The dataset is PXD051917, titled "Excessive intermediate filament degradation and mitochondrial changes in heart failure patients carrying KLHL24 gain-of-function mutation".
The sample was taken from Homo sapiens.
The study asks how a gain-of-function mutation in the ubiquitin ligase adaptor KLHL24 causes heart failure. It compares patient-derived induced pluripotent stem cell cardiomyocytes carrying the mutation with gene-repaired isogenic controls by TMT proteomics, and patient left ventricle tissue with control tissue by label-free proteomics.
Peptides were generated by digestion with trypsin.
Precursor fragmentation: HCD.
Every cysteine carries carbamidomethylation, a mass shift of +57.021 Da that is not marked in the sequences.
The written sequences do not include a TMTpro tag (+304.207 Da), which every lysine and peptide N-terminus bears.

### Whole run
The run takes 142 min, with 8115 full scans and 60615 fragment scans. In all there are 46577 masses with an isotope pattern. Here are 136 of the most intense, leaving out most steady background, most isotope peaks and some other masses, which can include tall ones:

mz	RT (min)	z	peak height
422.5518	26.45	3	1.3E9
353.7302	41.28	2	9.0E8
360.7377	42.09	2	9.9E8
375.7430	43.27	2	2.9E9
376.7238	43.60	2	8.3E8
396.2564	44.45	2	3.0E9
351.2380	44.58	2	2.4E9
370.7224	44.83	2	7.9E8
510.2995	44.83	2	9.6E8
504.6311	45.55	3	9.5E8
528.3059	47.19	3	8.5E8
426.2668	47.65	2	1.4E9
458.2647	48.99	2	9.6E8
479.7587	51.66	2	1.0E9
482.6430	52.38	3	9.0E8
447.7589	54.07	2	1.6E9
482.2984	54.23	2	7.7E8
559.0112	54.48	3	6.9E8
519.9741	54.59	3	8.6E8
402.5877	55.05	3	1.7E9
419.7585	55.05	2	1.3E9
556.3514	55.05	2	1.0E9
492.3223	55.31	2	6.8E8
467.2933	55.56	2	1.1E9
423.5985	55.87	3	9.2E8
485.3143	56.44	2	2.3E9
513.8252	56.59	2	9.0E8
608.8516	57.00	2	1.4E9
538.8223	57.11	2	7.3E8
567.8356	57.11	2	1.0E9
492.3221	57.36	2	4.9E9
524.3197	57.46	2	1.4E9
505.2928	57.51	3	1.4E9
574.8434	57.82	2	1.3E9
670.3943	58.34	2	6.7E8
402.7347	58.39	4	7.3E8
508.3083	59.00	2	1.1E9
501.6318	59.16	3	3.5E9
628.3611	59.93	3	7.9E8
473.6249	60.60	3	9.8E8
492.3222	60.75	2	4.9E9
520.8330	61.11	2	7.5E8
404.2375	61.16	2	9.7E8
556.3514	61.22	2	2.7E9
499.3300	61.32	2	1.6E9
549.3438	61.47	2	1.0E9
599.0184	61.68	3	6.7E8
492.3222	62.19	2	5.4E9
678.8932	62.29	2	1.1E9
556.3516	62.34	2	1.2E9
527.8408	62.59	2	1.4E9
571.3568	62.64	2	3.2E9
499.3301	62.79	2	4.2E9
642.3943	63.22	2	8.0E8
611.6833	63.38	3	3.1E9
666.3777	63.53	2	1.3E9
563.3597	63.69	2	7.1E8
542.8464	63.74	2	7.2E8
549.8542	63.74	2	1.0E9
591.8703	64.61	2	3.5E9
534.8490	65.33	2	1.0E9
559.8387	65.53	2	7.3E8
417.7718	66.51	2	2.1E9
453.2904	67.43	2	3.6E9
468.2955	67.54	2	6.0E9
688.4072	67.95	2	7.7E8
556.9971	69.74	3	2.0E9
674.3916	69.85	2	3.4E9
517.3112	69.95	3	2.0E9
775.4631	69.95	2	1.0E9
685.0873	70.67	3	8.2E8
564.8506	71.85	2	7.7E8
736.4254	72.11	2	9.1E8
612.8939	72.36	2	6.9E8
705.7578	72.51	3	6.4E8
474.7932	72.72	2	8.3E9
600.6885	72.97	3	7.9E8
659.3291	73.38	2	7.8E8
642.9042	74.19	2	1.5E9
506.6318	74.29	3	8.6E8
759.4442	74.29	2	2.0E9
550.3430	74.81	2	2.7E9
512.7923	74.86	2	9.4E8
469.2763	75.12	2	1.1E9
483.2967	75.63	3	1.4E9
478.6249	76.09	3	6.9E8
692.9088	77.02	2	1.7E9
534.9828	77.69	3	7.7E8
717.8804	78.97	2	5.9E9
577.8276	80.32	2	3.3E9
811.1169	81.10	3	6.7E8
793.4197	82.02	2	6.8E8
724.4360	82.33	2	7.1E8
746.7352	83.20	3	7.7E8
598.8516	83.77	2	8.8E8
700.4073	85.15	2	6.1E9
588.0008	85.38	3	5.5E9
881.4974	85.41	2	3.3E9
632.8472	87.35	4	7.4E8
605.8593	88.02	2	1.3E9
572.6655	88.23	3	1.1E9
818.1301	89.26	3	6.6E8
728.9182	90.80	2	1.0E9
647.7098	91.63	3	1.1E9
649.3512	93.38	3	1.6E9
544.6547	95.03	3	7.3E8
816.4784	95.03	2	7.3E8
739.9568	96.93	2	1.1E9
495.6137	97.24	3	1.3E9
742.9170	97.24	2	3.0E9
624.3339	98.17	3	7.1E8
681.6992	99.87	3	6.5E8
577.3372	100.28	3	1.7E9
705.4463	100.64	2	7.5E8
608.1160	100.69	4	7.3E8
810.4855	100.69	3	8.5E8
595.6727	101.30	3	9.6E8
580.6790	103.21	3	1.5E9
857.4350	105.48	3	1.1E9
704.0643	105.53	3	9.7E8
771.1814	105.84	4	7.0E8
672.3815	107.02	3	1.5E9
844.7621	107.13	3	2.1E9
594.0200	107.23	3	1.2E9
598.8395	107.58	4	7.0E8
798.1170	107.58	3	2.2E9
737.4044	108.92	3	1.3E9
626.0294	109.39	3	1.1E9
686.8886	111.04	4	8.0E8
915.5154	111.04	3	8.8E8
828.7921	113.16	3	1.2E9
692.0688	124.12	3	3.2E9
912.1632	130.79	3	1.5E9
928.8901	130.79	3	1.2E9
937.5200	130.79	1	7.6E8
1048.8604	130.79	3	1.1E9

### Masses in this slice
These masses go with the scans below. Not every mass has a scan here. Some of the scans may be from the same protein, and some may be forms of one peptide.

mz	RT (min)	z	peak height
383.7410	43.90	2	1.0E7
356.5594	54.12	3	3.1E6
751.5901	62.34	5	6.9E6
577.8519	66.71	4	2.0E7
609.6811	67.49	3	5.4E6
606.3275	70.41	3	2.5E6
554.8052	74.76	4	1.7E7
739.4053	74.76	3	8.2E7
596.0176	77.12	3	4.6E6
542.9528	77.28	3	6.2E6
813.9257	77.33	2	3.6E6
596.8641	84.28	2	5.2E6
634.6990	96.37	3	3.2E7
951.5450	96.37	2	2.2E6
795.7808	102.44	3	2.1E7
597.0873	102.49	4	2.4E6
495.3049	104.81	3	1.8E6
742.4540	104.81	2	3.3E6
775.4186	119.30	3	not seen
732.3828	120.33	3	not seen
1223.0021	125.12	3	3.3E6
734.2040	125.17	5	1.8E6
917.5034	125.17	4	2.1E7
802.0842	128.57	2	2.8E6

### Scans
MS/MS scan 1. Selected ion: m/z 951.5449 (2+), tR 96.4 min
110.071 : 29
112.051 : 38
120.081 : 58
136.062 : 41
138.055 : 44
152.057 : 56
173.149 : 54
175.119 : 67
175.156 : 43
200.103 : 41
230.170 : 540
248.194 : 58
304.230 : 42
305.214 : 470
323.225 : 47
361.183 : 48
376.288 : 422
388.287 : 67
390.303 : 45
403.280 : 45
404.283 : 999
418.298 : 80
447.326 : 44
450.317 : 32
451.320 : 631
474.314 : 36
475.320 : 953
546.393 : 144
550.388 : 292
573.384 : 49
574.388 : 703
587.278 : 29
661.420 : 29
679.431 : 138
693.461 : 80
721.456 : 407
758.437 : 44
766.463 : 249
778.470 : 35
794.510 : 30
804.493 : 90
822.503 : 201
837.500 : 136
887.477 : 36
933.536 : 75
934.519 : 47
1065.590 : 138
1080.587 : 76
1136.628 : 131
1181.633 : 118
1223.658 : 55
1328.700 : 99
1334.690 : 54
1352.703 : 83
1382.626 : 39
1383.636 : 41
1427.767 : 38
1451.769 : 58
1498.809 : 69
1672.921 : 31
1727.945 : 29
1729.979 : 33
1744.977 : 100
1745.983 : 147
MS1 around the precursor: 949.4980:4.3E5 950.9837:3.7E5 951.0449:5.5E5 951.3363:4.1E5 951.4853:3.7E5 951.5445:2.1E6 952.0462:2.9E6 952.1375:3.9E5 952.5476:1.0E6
Best hit: VAVFTENASEVK
P(correct): 0.99
From: Large ribosomal subunit protein uL1m (MRPL1, Q9BYD6)
Explained peaks: 120.081 imm. F | 305.214 intact tag | 376.288 a1 | 404.283 b1 | 447.326 a2 | 451.320 y1 | 475.320 b2 | 546.393 a3 | 550.388 y2 | 574.388 b3 | 661.420 y3-H2O | 679.431 y3 | 693.461 a4 | 721.456 b4 | 766.463 y4 | 794.510 a5 | 804.493 b5-H2O | 822.503 b5 | 837.500 y5 | 933.536 b6-H2O | 934.519 y6-NH3 | 1065.590 b7 | 1080.587 y7 | 1136.628 b8 | 1181.633 y8 | 1223.658 b9 | 1328.700 y9 | 1334.690 b10-H2O | 1352.703 b10 | 1427.767 y10 | 1451.769 b11 | 1498.809 y11

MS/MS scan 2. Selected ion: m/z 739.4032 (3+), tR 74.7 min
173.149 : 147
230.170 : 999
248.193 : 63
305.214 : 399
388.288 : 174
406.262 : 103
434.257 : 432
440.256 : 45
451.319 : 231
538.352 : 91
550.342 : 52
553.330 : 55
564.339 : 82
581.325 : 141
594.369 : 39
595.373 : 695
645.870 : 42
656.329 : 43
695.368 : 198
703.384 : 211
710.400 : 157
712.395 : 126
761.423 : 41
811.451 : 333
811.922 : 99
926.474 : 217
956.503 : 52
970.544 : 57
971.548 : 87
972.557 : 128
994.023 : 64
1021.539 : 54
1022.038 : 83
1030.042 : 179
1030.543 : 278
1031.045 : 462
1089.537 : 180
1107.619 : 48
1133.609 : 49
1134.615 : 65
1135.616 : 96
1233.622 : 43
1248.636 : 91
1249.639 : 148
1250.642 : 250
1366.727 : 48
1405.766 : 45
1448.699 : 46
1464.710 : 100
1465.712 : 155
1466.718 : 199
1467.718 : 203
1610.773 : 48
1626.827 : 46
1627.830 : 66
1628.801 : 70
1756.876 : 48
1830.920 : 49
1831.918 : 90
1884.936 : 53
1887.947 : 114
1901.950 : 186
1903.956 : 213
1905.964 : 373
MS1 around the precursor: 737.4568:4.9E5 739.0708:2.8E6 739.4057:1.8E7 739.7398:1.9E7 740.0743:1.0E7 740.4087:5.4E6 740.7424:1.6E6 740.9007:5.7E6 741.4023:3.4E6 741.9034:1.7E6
Best hit: EFNKYDTDGSK
P(correct): 0.99
From: Actin-related protein 3 (ACTR3, P61158)
Explained peaks: 305.214 intact tag | 406.262 a1 | 434.257 b1 | 451.319 y1 | 538.352 y2 | 553.330 a2 | 564.339 b4 2+ | 581.325 b2 | 595.373 y3 | 645.870 b5 2+ | 695.368 b3 | 703.384 b6 2+ | 710.400 y4 | 761.423 y8 2+ | 811.451 y5 | 926.474 y6 | 1089.537 y7 | 1405.766 b6

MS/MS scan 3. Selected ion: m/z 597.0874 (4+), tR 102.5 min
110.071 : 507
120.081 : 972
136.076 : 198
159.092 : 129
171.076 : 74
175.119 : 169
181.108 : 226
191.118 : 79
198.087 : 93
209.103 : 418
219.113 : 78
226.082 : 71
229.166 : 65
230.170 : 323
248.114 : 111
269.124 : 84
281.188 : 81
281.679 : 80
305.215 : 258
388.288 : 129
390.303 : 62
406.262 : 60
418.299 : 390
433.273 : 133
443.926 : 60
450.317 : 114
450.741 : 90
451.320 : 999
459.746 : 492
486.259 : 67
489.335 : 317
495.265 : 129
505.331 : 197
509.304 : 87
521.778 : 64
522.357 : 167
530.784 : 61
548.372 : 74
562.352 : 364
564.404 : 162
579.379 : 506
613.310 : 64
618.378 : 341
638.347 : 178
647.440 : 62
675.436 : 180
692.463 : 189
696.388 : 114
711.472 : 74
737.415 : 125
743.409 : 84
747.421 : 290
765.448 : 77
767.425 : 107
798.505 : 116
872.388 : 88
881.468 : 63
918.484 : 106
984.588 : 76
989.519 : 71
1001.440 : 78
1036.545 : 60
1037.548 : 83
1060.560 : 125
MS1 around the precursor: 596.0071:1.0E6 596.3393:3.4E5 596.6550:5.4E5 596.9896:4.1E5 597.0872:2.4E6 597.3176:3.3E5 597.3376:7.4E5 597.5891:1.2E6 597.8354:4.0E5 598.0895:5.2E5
Best hit: IAEENGAAFAGGTSLIQK
P(correct): 0.99
From: Large ribosomal subunit protein uL1m (MRPL1, Q9BYD6)
Explained peaks: 120.081 imm. F | 191.118 int(AF-CO) | 219.113 int(AF) | 281.679 y2-NH3 2+ | 305.215 intact tag | 390.303 a1 | 418.299 b1 | 451.320 y1 | 489.335 b2 | 562.352 y2-NH3 | 579.379 y2 | 618.378 b3 | 675.436 y3-NH3 | 692.463 y3 | 747.421 b4 | 918.484 b6 | 989.519 b7 | 1060.560 b8

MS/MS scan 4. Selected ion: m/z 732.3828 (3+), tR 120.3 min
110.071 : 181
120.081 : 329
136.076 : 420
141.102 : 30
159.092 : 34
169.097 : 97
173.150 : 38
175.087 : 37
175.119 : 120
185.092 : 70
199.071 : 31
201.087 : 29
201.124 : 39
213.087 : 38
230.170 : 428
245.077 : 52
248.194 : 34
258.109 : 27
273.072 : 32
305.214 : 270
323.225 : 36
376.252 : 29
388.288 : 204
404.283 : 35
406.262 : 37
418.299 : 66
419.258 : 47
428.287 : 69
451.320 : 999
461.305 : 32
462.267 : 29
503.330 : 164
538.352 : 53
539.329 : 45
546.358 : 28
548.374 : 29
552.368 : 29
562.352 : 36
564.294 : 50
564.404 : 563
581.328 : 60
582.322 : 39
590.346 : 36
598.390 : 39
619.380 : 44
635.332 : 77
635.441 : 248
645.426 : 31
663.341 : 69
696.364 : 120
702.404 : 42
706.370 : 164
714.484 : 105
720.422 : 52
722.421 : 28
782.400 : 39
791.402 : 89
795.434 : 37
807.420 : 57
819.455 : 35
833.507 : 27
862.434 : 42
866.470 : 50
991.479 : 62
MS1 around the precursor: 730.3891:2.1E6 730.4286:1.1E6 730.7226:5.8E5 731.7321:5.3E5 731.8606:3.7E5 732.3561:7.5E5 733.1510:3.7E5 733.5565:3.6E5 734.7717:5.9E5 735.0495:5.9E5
Best hit: NYNVAFEETTFLSLSR
P(correct): 0.99
From: Striated muscle preferentially expressed protein kinase (SPEG, Q15772)
Explained peaks: 120.081 imm. F | 136.076 imm. Y | 175.119 y1 | 305.214 intact tag | 419.258 b1 | 462.267 y4 | 582.322 b2 | 696.364 b3 | 722.421 y6 | 795.434 b4 | 807.420 y14 2+ | 866.470 b5

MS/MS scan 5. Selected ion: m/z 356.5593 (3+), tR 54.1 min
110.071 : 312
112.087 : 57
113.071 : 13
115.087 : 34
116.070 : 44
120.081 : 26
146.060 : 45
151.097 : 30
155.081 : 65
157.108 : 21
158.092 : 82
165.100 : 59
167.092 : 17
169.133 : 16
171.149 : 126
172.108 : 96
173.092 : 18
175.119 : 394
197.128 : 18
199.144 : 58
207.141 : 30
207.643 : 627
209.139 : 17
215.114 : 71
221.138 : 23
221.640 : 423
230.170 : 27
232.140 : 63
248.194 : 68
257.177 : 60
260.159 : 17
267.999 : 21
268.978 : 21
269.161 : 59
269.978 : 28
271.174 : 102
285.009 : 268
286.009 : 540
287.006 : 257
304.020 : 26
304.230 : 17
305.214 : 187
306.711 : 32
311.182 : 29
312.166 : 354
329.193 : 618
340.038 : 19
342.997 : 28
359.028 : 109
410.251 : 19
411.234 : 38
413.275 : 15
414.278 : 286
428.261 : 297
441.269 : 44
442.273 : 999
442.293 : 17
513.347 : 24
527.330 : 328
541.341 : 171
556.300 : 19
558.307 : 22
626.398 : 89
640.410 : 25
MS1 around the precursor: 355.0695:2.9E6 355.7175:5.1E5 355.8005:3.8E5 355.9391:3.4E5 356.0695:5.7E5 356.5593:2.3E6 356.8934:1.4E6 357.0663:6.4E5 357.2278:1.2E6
Best hit: HVVVPGR
P(correct): 0.99
From: STAM-binding protein (STAMBP, O95630)
Explained peaks: 110.071 imm. H | 112.087 imm. R-NH3 | 155.081 int(PG) | 157.108 y1-H2O | 158.092 y1-NH3 | 165.100 y3 2+ | 169.133 int(VP-CO) | 171.149 int(VV-CO) | 175.119 y1 | 197.128 int(VP) | 199.144 int(VV) | 215.114 y2-NH3 | 221.640 b1 2+ | 232.140 y2 | 271.174 b2 2+ | 305.214 intact tag | 311.182 y3-H2O | 312.166 y3-NH3 | 329.193 y3 | 410.251 y4-H2O | 411.234 y4-NH3 | 414.278 a1 | 428.261 y4 | 442.273 b1 | 513.347 a2 | 527.330 y5 | 541.341 b2 | 626.398 y6 | 640.410 b3

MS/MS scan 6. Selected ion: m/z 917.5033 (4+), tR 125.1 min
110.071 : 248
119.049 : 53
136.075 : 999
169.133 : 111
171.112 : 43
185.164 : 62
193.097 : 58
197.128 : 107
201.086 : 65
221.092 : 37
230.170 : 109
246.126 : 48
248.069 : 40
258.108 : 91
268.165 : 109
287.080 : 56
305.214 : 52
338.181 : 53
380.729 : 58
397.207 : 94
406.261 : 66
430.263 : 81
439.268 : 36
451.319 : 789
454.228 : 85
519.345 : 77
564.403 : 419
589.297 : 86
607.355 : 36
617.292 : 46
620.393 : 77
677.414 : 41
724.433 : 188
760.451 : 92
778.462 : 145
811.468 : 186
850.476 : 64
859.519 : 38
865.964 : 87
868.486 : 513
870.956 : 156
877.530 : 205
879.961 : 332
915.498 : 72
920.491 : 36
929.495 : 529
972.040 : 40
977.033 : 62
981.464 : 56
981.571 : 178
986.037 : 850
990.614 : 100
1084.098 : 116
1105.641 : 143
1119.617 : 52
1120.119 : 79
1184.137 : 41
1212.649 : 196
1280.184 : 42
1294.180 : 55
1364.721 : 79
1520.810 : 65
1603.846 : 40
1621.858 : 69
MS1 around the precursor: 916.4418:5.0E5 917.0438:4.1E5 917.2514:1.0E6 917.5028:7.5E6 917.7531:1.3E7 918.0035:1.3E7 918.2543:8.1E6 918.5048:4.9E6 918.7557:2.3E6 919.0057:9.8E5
Best hit: TLTGTVIDSGDGVTHVIPVAEGYVIGSCIK
P(correct): 0.99
From: Actin-related protein 3 (ACTR3, P61158)
Explained peaks: 110.071 imm. H | 136.075 imm. Y | 169.133 int(PV-CO) | 171.112 int(VA) | 193.097 int(GY-CO) | 197.128 int(PV) | 201.086 int(AE) | 221.092 int(GY) | 248.069 int(SC) | 258.108 int(AEG) | 268.165 int(PVA) | 305.214 intact tag | 338.181 int(VTH) | 397.207 int(PVAE) | 406.261 b1 | 451.319 y1 | 454.228 int(PVAEG) | 519.345 b2 | 564.403 y2 | 617.292 int(PVAEGY) | 620.393 b3 | 677.414 b4 | 724.433 y3 | 760.451 b5-H2O | 778.462 b5 | 811.468 y4 | 850.476 y5-H2O | 859.519 b6-H2O | 868.486 y5 | 870.956 b15-H2O 2+ | 877.530 b6 | 879.961 b15 2+ | 920.491 b16-H2O 2+ | 929.495 b16 2+ | 977.033 b17-H2O 2+ | 981.571 y6 | 986.037 b17 2+ | 990.614 b7 | 1084.098 b19 2+ | 1105.641 b8 | 1119.617 b20 2+ | 1120.119 b20 2+ M+1 | 1184.137 b21 2+ | 1212.649 b22 2+ | 1294.180 b23 2+ | 1364.721 b11 | 1520.810 b13 | 1603.846 b14-H2O | 1621.858 b14

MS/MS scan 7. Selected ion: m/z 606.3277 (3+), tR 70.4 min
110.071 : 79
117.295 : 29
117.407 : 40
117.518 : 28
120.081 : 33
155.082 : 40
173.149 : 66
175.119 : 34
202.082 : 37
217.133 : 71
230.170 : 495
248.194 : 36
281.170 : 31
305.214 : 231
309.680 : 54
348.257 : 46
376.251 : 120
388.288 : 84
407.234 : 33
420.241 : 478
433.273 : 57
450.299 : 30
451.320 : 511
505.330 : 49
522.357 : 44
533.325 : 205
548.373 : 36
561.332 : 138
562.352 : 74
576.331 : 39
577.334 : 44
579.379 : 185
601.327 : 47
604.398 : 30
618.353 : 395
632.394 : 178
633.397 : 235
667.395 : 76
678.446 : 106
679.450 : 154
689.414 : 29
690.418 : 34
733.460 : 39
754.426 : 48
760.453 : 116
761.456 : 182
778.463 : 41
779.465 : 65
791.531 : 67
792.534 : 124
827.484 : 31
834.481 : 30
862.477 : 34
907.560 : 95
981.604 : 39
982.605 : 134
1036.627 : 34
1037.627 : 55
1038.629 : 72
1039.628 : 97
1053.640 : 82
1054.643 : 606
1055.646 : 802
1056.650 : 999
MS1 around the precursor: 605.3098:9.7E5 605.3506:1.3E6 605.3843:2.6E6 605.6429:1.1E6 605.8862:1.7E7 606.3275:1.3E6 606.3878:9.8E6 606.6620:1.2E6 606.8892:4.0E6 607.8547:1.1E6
Best hit: AGQGPFSNSSEK
P(correct): 0.99
From: Striated muscle preferentially expressed protein kinase (SPEG, Q15772)
Explained peaks: 120.081 imm. F | 305.214 intact tag | 348.257 a1 | 376.251 b1 | 433.273 b2 | 451.320 y1 | 561.332 b3 | 562.352 y2-H2O | 601.327 b4-NH3 | 618.353 b4 | 667.395 y3 | 754.426 y4 | 834.481 a6 | 862.477 b6

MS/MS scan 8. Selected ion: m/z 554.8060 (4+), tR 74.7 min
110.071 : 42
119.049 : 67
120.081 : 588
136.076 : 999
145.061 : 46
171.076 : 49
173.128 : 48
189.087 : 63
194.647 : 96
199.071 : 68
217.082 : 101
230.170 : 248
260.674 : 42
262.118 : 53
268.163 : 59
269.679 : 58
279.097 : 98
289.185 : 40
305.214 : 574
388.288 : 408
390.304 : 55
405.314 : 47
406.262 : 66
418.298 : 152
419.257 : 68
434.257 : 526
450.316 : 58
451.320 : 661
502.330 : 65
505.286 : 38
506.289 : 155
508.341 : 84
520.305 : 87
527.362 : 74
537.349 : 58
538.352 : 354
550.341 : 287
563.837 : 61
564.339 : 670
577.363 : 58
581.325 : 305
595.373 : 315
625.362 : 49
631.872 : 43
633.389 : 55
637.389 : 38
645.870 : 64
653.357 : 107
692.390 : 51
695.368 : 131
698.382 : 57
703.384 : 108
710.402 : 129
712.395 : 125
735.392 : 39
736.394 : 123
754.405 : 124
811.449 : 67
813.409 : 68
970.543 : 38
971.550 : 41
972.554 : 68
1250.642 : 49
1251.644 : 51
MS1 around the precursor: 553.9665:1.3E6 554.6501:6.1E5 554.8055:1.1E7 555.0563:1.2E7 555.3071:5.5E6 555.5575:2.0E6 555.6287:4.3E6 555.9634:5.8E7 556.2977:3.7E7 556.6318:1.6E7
The same neutral mass as scan 2, in a different charge state and at about the same time. Shared peaks include scan 2's b4 2+, b5 2+, b6 2+, y1, y2, y3, y4 and y5.
Best hit: EFNKYDTDGSK
P(correct): 0.99
From: Actin-related protein 3 (ACTR3, P61158)
Explained peaks: 120.081 imm. F | 136.076 imm. Y | 145.061 int(GS) | 189.087 int(DT-CO) | 199.071 int(DT-H2O) | 217.082 int(DT) | 260.674 y2-H2O 2+ | 262.118 int(FN) | 269.679 y2 2+ | 279.097 int(YD) | 289.185 y3-H2O 2+ | 305.214 intact tag | 406.262 a1 | 434.257 b1 | 451.320 y1 | 538.352 y2 | 564.339 b4 2+ | 577.363 y3-H2O | 581.325 b2 | 595.373 y3 | 645.870 b5 2+ | 692.390 y4-H2O | 695.368 b3 | 703.384 b6 2+ | 710.402 y4 | 811.449 y5

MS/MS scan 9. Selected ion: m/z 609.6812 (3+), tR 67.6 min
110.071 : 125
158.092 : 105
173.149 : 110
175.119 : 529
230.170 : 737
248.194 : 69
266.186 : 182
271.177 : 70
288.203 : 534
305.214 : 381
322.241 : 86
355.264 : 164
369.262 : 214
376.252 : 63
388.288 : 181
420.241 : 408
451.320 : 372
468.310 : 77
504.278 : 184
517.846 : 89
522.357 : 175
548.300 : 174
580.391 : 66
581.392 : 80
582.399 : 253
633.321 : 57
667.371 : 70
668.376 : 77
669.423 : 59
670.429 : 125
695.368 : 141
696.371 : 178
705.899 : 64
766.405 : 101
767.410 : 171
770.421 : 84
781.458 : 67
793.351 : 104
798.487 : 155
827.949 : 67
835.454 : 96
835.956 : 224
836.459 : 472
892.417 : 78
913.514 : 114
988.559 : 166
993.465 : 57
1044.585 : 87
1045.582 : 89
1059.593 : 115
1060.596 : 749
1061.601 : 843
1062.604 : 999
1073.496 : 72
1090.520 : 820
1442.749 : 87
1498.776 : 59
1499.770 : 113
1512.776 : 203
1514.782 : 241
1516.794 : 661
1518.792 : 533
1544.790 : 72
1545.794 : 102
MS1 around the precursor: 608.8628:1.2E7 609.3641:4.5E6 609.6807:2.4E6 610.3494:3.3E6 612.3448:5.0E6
Best hit: KPTVCESEIR
P(correct): 0.99
From: Striated muscle preferentially expressed protein kinase (SPEG, Q15772)
Explained peaks: 158.092 y1-NH3 | 175.119 y1 | 271.177 y2-NH3 | 288.203 y2 | 305.214 intact tag | 369.262 b1 2+ | 468.310 b3 2+ | 504.278 y4 | 517.846 b4 2+ | 633.321 y5 | 705.899 b7 2+ | 770.421 b8 2+ | 793.351 y6 | 892.417 y7 | 993.465 y8 | 1073.496 y9-NH3 | 1090.520 y9

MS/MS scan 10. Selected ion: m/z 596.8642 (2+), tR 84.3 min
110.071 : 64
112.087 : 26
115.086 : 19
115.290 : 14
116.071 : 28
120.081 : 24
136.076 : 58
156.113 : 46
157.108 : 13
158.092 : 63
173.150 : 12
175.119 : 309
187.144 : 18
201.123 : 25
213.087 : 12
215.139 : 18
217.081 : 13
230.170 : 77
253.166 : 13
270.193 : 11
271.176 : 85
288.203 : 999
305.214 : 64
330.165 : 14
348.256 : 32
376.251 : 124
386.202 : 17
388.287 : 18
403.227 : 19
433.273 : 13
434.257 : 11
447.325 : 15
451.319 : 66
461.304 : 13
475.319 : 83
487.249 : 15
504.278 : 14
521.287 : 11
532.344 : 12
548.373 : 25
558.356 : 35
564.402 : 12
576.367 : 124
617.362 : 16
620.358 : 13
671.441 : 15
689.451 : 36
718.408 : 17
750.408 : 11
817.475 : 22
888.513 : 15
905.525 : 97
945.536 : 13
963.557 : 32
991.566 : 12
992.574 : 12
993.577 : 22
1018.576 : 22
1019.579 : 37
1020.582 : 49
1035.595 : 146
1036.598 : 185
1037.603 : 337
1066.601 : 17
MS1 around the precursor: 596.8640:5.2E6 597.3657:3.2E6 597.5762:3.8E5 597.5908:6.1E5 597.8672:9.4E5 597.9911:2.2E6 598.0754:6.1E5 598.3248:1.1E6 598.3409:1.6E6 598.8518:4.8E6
Best hit: AVTITDLR
P(correct): 0.99
From: STAM-binding protein (STAMBP, O95630)
Explained peaks: 112.087 imm. R-NH3 | 157.108 y1-H2O | 158.092 y1-NH3 | 175.119 y1 | 187.144 int(TI-CO) | 201.123 int(VT) | 215.139 int(TI) | 217.081 int(TD) | 270.193 y2-H2O | 271.176 y2-NH3 | 288.203 y2 | 305.214 intact tag | 330.165 int(ITD) | 348.256 a1 | 376.251 b1 | 386.202 y3-NH3 | 403.227 y3 | 447.325 a2 | 475.319 b2 | 487.249 y4-NH3 | 504.278 y4 | 548.373 a3 | 558.356 b3-H2O | 576.367 b3 | 617.362 y5 | 671.441 b4-H2O | 689.451 b4 | 718.408 y6 | 817.475 y7 | 905.525 b6

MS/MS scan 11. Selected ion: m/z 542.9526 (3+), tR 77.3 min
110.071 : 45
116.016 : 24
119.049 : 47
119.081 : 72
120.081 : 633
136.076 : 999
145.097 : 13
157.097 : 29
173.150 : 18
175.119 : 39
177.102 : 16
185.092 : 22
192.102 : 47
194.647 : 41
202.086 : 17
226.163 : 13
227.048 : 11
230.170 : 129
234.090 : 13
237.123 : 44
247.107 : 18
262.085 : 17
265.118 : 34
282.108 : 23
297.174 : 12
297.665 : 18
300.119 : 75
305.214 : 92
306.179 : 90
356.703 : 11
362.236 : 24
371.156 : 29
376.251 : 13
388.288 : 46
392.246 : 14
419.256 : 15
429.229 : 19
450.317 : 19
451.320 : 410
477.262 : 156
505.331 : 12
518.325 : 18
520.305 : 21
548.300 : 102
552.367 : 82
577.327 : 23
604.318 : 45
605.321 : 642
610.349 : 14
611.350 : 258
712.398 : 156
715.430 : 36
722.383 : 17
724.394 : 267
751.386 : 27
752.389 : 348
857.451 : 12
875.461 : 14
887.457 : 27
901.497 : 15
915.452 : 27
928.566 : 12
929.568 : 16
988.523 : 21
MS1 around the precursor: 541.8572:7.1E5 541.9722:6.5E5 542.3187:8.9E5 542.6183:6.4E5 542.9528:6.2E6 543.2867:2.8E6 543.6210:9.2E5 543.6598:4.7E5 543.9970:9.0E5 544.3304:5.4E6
Best hit: GDAGFYTCK
P(correct): 0.99
From: Striated muscle preferentially expressed protein kinase (SPEG, Q15772)
Explained peaks: 120.081 imm. F | 136.076 imm. Y | 226.163 y1 2+ | 234.090 int(TC-CO) | 237.123 int(YT-CO) | 247.107 int(YT-H2O) | 262.085 int(TC) | 265.118 int(YT) | 297.665 y2-NH3 2+ | 305.214 intact tag | 306.179 y2 2+ | 356.703 y3 2+ | 362.236 b1 | 429.229 y4-H2O 2+ | 451.320 y1 | 477.262 b2 | 520.305 a3 | 548.300 b3 | 577.327 a4 | 605.321 b4 | 611.350 y2 | 712.398 y3 | 724.394 a5 | 752.389 b5 | 857.451 y4-H2O | 875.461 y4 | 887.457 a6 | 915.452 b6

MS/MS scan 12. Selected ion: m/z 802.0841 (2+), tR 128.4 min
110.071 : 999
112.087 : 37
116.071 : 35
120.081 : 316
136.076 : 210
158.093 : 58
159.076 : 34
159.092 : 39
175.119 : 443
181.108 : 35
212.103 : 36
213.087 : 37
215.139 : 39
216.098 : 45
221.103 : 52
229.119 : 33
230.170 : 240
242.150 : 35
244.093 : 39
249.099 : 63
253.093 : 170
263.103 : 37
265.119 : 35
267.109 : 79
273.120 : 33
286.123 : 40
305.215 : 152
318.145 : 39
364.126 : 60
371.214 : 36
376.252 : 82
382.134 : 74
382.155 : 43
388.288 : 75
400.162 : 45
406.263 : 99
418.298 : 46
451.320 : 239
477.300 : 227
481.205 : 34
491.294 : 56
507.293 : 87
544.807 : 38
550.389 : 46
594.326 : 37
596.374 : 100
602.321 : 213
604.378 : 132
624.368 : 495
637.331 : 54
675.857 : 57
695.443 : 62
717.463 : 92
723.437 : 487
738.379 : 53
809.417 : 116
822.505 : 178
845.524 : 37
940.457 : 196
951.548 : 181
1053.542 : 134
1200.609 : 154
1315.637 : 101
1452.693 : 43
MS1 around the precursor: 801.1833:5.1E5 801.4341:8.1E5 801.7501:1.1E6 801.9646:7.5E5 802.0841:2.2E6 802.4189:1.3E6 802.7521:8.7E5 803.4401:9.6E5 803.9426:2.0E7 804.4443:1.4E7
Best hit: none found

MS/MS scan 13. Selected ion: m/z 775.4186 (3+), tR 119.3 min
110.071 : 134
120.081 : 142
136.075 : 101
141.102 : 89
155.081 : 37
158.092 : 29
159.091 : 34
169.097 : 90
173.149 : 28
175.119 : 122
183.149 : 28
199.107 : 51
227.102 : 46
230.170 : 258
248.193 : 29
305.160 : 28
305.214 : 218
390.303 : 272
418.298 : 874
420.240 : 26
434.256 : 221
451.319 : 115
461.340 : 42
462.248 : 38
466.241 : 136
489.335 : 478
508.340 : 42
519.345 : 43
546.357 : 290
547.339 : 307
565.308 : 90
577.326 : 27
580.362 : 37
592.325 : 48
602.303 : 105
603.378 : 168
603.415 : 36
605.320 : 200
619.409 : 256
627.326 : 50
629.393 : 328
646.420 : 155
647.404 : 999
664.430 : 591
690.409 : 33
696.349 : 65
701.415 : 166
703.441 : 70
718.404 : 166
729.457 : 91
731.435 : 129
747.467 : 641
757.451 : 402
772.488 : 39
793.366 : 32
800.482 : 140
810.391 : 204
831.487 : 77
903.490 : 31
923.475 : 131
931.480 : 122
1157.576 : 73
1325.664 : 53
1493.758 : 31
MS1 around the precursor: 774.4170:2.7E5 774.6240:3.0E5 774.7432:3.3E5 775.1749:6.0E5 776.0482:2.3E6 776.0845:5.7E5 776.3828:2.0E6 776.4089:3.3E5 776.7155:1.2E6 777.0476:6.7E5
Best hit: DGQLLPAPAPEPSCLWLR
P(correct): 0.90
From: Striated muscle preferentially expressed protein kinase (SPEG, Q15772)
Explained peaks: 158.092 y1-NH3 | 159.091 imm. W | 175.119 y1 | 305.214 intact tag | 420.240 b1 | 466.241 y7 2+ | 577.326 a3 | 605.320 b3 | 690.409 a4 | 718.404 b4 | 831.487 b5 | 931.480 y7 | 1157.576 y9 | 1325.664 y11 | 1493.758 y13

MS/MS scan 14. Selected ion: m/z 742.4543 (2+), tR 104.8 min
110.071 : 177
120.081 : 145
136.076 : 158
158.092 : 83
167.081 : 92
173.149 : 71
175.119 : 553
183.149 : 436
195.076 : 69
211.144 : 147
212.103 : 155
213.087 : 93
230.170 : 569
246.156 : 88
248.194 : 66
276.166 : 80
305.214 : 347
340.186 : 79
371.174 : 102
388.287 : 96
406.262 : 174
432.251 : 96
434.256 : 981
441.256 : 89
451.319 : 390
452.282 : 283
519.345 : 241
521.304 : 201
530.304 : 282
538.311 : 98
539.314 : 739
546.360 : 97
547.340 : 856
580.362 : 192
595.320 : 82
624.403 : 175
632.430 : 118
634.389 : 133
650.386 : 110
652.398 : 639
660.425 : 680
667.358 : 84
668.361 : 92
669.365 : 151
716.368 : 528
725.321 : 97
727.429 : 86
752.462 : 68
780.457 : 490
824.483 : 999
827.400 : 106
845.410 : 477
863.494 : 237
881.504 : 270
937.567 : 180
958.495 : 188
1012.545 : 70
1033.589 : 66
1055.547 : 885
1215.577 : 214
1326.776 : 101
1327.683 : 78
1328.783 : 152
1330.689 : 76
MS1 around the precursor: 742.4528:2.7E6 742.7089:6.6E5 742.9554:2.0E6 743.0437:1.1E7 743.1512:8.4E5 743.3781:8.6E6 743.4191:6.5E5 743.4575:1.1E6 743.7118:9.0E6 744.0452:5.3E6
Best hit: EILPFEK
P(correct): 0.99
From: SAFB-like transcription modulator (SLTM, Q9NWH9)
Explained peaks: 120.081 imm. F | 305.214 intact tag | 406.262 a1 | 434.256 b1 | 451.319 y1 | 519.345 a2 | 547.340 b2 | 580.362 y2 | 632.430 a3 | 660.425 b3 | 727.429 y3 | 824.483 y4 | 937.567 y5 | 1033.589 b6

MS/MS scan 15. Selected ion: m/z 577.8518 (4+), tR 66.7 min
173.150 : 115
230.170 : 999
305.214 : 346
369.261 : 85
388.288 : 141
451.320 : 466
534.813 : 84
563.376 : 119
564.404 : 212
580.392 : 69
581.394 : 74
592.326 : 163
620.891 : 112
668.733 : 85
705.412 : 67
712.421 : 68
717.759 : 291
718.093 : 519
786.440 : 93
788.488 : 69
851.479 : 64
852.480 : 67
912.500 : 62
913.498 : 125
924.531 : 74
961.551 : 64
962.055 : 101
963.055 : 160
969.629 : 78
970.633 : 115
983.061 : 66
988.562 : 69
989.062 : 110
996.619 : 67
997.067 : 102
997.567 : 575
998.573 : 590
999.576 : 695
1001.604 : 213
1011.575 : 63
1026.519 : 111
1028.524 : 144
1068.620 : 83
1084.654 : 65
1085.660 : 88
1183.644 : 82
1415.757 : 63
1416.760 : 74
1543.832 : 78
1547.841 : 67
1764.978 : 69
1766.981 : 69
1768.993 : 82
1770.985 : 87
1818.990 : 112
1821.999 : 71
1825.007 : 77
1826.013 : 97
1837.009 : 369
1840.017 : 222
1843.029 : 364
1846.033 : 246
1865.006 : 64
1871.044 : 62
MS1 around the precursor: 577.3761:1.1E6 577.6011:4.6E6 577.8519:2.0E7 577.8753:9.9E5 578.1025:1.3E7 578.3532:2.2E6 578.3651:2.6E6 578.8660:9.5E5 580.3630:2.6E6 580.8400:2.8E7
Best hit: KSEDDEKLK
P(correct): 0.90
From: SAP domain-containing ribonucleoprotein (SARNP, P82979)
Explained peaks: 305.214 intact tag | 369.261 b1 2+ | 451.320 y1 | 534.813 b4 2+ | 563.376 y4 2+ | 564.404 y2 | 592.326 b5 2+ | 620.891 y5 2+ | 786.440 y8 2+ | 1068.620 b4 | 1183.644 b5

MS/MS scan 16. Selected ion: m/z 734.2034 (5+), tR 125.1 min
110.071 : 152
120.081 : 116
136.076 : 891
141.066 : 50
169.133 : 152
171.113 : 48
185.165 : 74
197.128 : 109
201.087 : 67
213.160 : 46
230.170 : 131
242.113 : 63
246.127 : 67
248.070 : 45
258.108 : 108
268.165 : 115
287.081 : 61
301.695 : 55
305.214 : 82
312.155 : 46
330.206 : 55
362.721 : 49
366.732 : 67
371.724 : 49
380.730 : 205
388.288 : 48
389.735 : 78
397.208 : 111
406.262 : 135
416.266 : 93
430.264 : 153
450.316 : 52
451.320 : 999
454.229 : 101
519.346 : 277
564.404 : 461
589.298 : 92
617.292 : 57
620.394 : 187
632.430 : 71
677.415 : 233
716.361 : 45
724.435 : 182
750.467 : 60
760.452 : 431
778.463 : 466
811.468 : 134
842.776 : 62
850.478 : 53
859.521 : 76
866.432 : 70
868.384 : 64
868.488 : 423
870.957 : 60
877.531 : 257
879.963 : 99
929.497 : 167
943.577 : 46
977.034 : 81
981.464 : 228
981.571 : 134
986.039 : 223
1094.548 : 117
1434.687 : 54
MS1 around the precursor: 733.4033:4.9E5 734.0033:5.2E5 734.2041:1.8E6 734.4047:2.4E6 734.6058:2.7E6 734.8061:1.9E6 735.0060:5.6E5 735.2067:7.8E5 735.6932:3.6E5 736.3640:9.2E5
The same neutral mass as scan 6, at another charge and at about the same time. The peaks in common include scan 6's b16 2+, b17 2+, y1, y2, y3, y4, y5 and y6.
Best hit: TLTGTVIDSGDGVTHVIPVAEGYVIGSCIK
P(correct): 0.99
From: Actin-related protein 3 (ACTR3, P61158)
Explained peaks: 110.071 imm. H | 136.076 imm. Y | 169.133 int(PV-CO) | 171.113 int(VA) | 185.165 int(VI-CO) | 197.128 int(PV) | 201.087 int(AE) | 213.160 int(VI) | 248.070 int(SC) | 258.108 int(AEG) | 268.165 int(PVA) | 305.214 intact tag | 362.721 y3 2+ | 397.208 int(PVAE) | 406.262 b1 | 451.320 y1 | 454.229 int(PVAEG) | 519.346 b2 | 564.404 y2 | 617.292 int(PVAEGY) | 620.394 b3 | 677.415 b4 | 724.435 y3 | 750.467 a5 | 760.452 b5-H2O | 778.463 b5 | 811.468 y4 | 850.478 y5-H2O | 859.521 b6-H2O | 868.488 y5 | 870.957 b15-H2O 2+ | 877.531 b6 | 879.963 b15 2+ | 929.497 b16 2+ | 977.034 b17-H2O 2+ | 981.571 y6 | 986.039 b17 2+

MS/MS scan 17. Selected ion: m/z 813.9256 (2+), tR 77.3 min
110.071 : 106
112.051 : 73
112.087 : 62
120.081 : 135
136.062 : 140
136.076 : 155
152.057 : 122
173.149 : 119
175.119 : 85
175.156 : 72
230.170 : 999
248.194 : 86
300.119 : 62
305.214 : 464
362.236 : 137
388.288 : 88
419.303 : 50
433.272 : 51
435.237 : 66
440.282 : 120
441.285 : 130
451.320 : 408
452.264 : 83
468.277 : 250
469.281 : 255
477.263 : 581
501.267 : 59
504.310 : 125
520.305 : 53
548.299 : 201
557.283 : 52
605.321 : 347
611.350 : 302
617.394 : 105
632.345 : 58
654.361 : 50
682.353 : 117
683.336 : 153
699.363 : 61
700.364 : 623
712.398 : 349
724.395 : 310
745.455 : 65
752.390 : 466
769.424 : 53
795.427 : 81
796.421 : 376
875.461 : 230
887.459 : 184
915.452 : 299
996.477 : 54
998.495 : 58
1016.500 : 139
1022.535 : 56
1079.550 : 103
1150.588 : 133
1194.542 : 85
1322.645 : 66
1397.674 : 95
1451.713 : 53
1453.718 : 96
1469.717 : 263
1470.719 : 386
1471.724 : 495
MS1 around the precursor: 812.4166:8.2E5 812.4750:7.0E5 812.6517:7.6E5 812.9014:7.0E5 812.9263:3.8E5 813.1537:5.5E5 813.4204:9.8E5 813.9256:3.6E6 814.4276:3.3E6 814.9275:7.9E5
Same neutral mass as scan 11, in a different charge state and at about the same time. Recurring here: scan 11's b3, b4, b5, b6, y1, y2, y3 and y4.
Best hit: GDAGFYTCK
P(correct): 0.99
From: Striated muscle preferentially expressed protein kinase (SPEG, Q15772)
Explained peaks: 120.081 imm. F | 136.076 imm. Y | 305.214 intact tag | 362.236 b1 | 451.320 y1 | 477.263 b2 | 520.305 a3 | 548.299 b3 | 605.321 b4 | 611.350 y2 | 712.398 y3 | 724.395 a5 | 752.390 b5 | 875.461 y4 | 887.459 a6 | 915.452 b6 | 998.495 b7-H2O | 1016.500 b7 | 1022.535 y5 | 1079.550 y6 | 1150.588 y7

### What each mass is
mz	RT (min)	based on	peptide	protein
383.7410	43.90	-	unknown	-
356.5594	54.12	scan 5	HVVVPGR	STAMBP
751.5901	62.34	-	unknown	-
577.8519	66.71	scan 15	KSEDDEKLK	SARNP
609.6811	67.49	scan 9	KPTVCESEIR	SPEG
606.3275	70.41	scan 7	AGQGPFSNSSEK	SPEG
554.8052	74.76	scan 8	EFNKYDTDGSK	ACTR3
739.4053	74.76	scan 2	EFNKYDTDGSK	ACTR3
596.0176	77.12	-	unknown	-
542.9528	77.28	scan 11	GDAGFYTCK	SPEG
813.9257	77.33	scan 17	GDAGFYTCK	SPEG
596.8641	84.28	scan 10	AVTITDLR	STAMBP
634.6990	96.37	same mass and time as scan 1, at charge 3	VAVFTENASEVK	MRPL1
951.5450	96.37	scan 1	VAVFTENASEVK	MRPL1
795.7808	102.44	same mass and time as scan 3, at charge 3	IAEENGAAFAGGTSLIQK	MRPL1
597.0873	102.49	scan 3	IAEENGAAFAGGTSLIQK	MRPL1
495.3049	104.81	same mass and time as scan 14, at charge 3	EILPFEK	SLTM
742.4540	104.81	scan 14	EILPFEK	SLTM
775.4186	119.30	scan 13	DGQLLPAPAPEPSCLWLR	SPEG
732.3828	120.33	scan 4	NYNVAFEETTFLSLSR	SPEG
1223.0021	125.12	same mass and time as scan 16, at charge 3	TLTGTVIDSGDGVTHVIPVAEGYVIGSCIK	ACTR3
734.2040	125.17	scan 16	TLTGTVIDSGDGVTHVIPVAEGYVIGSCIK	ACTR3
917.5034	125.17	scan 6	TLTGTVIDSGDGVTHVIPVAEGYVIGSCIK	ACTR3
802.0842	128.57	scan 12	unknown	-

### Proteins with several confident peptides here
- Scans 1 and 3: 2 peptides of Large ribosomal subunit protein uL1m (MRPL1, Q9BYD6). These scans cover residues 157-186 of its 325 residues.
- Scans 2, 6, 8 and 16: 2 peptides of Actin-related protein 3 (ACTR3, P61158). These scans cover residues 162-191 and 241-251 of its 418 residues.
- Scans 4, 7, 9, 11, 13 and 17: 5 peptides of Striated muscle preferentially expressed protein kinase (SPEG, Q15772). These scans cover residues 79-96, 935-943, 1688-1697, 1811-1826 and 2754-2765 of its 3267 residues.
- Scans 5 and 10: 2 peptides of STAM-binding protein (STAMBP, O95630). These scans cover residues 256-262 and 417-424 of its 424 residues.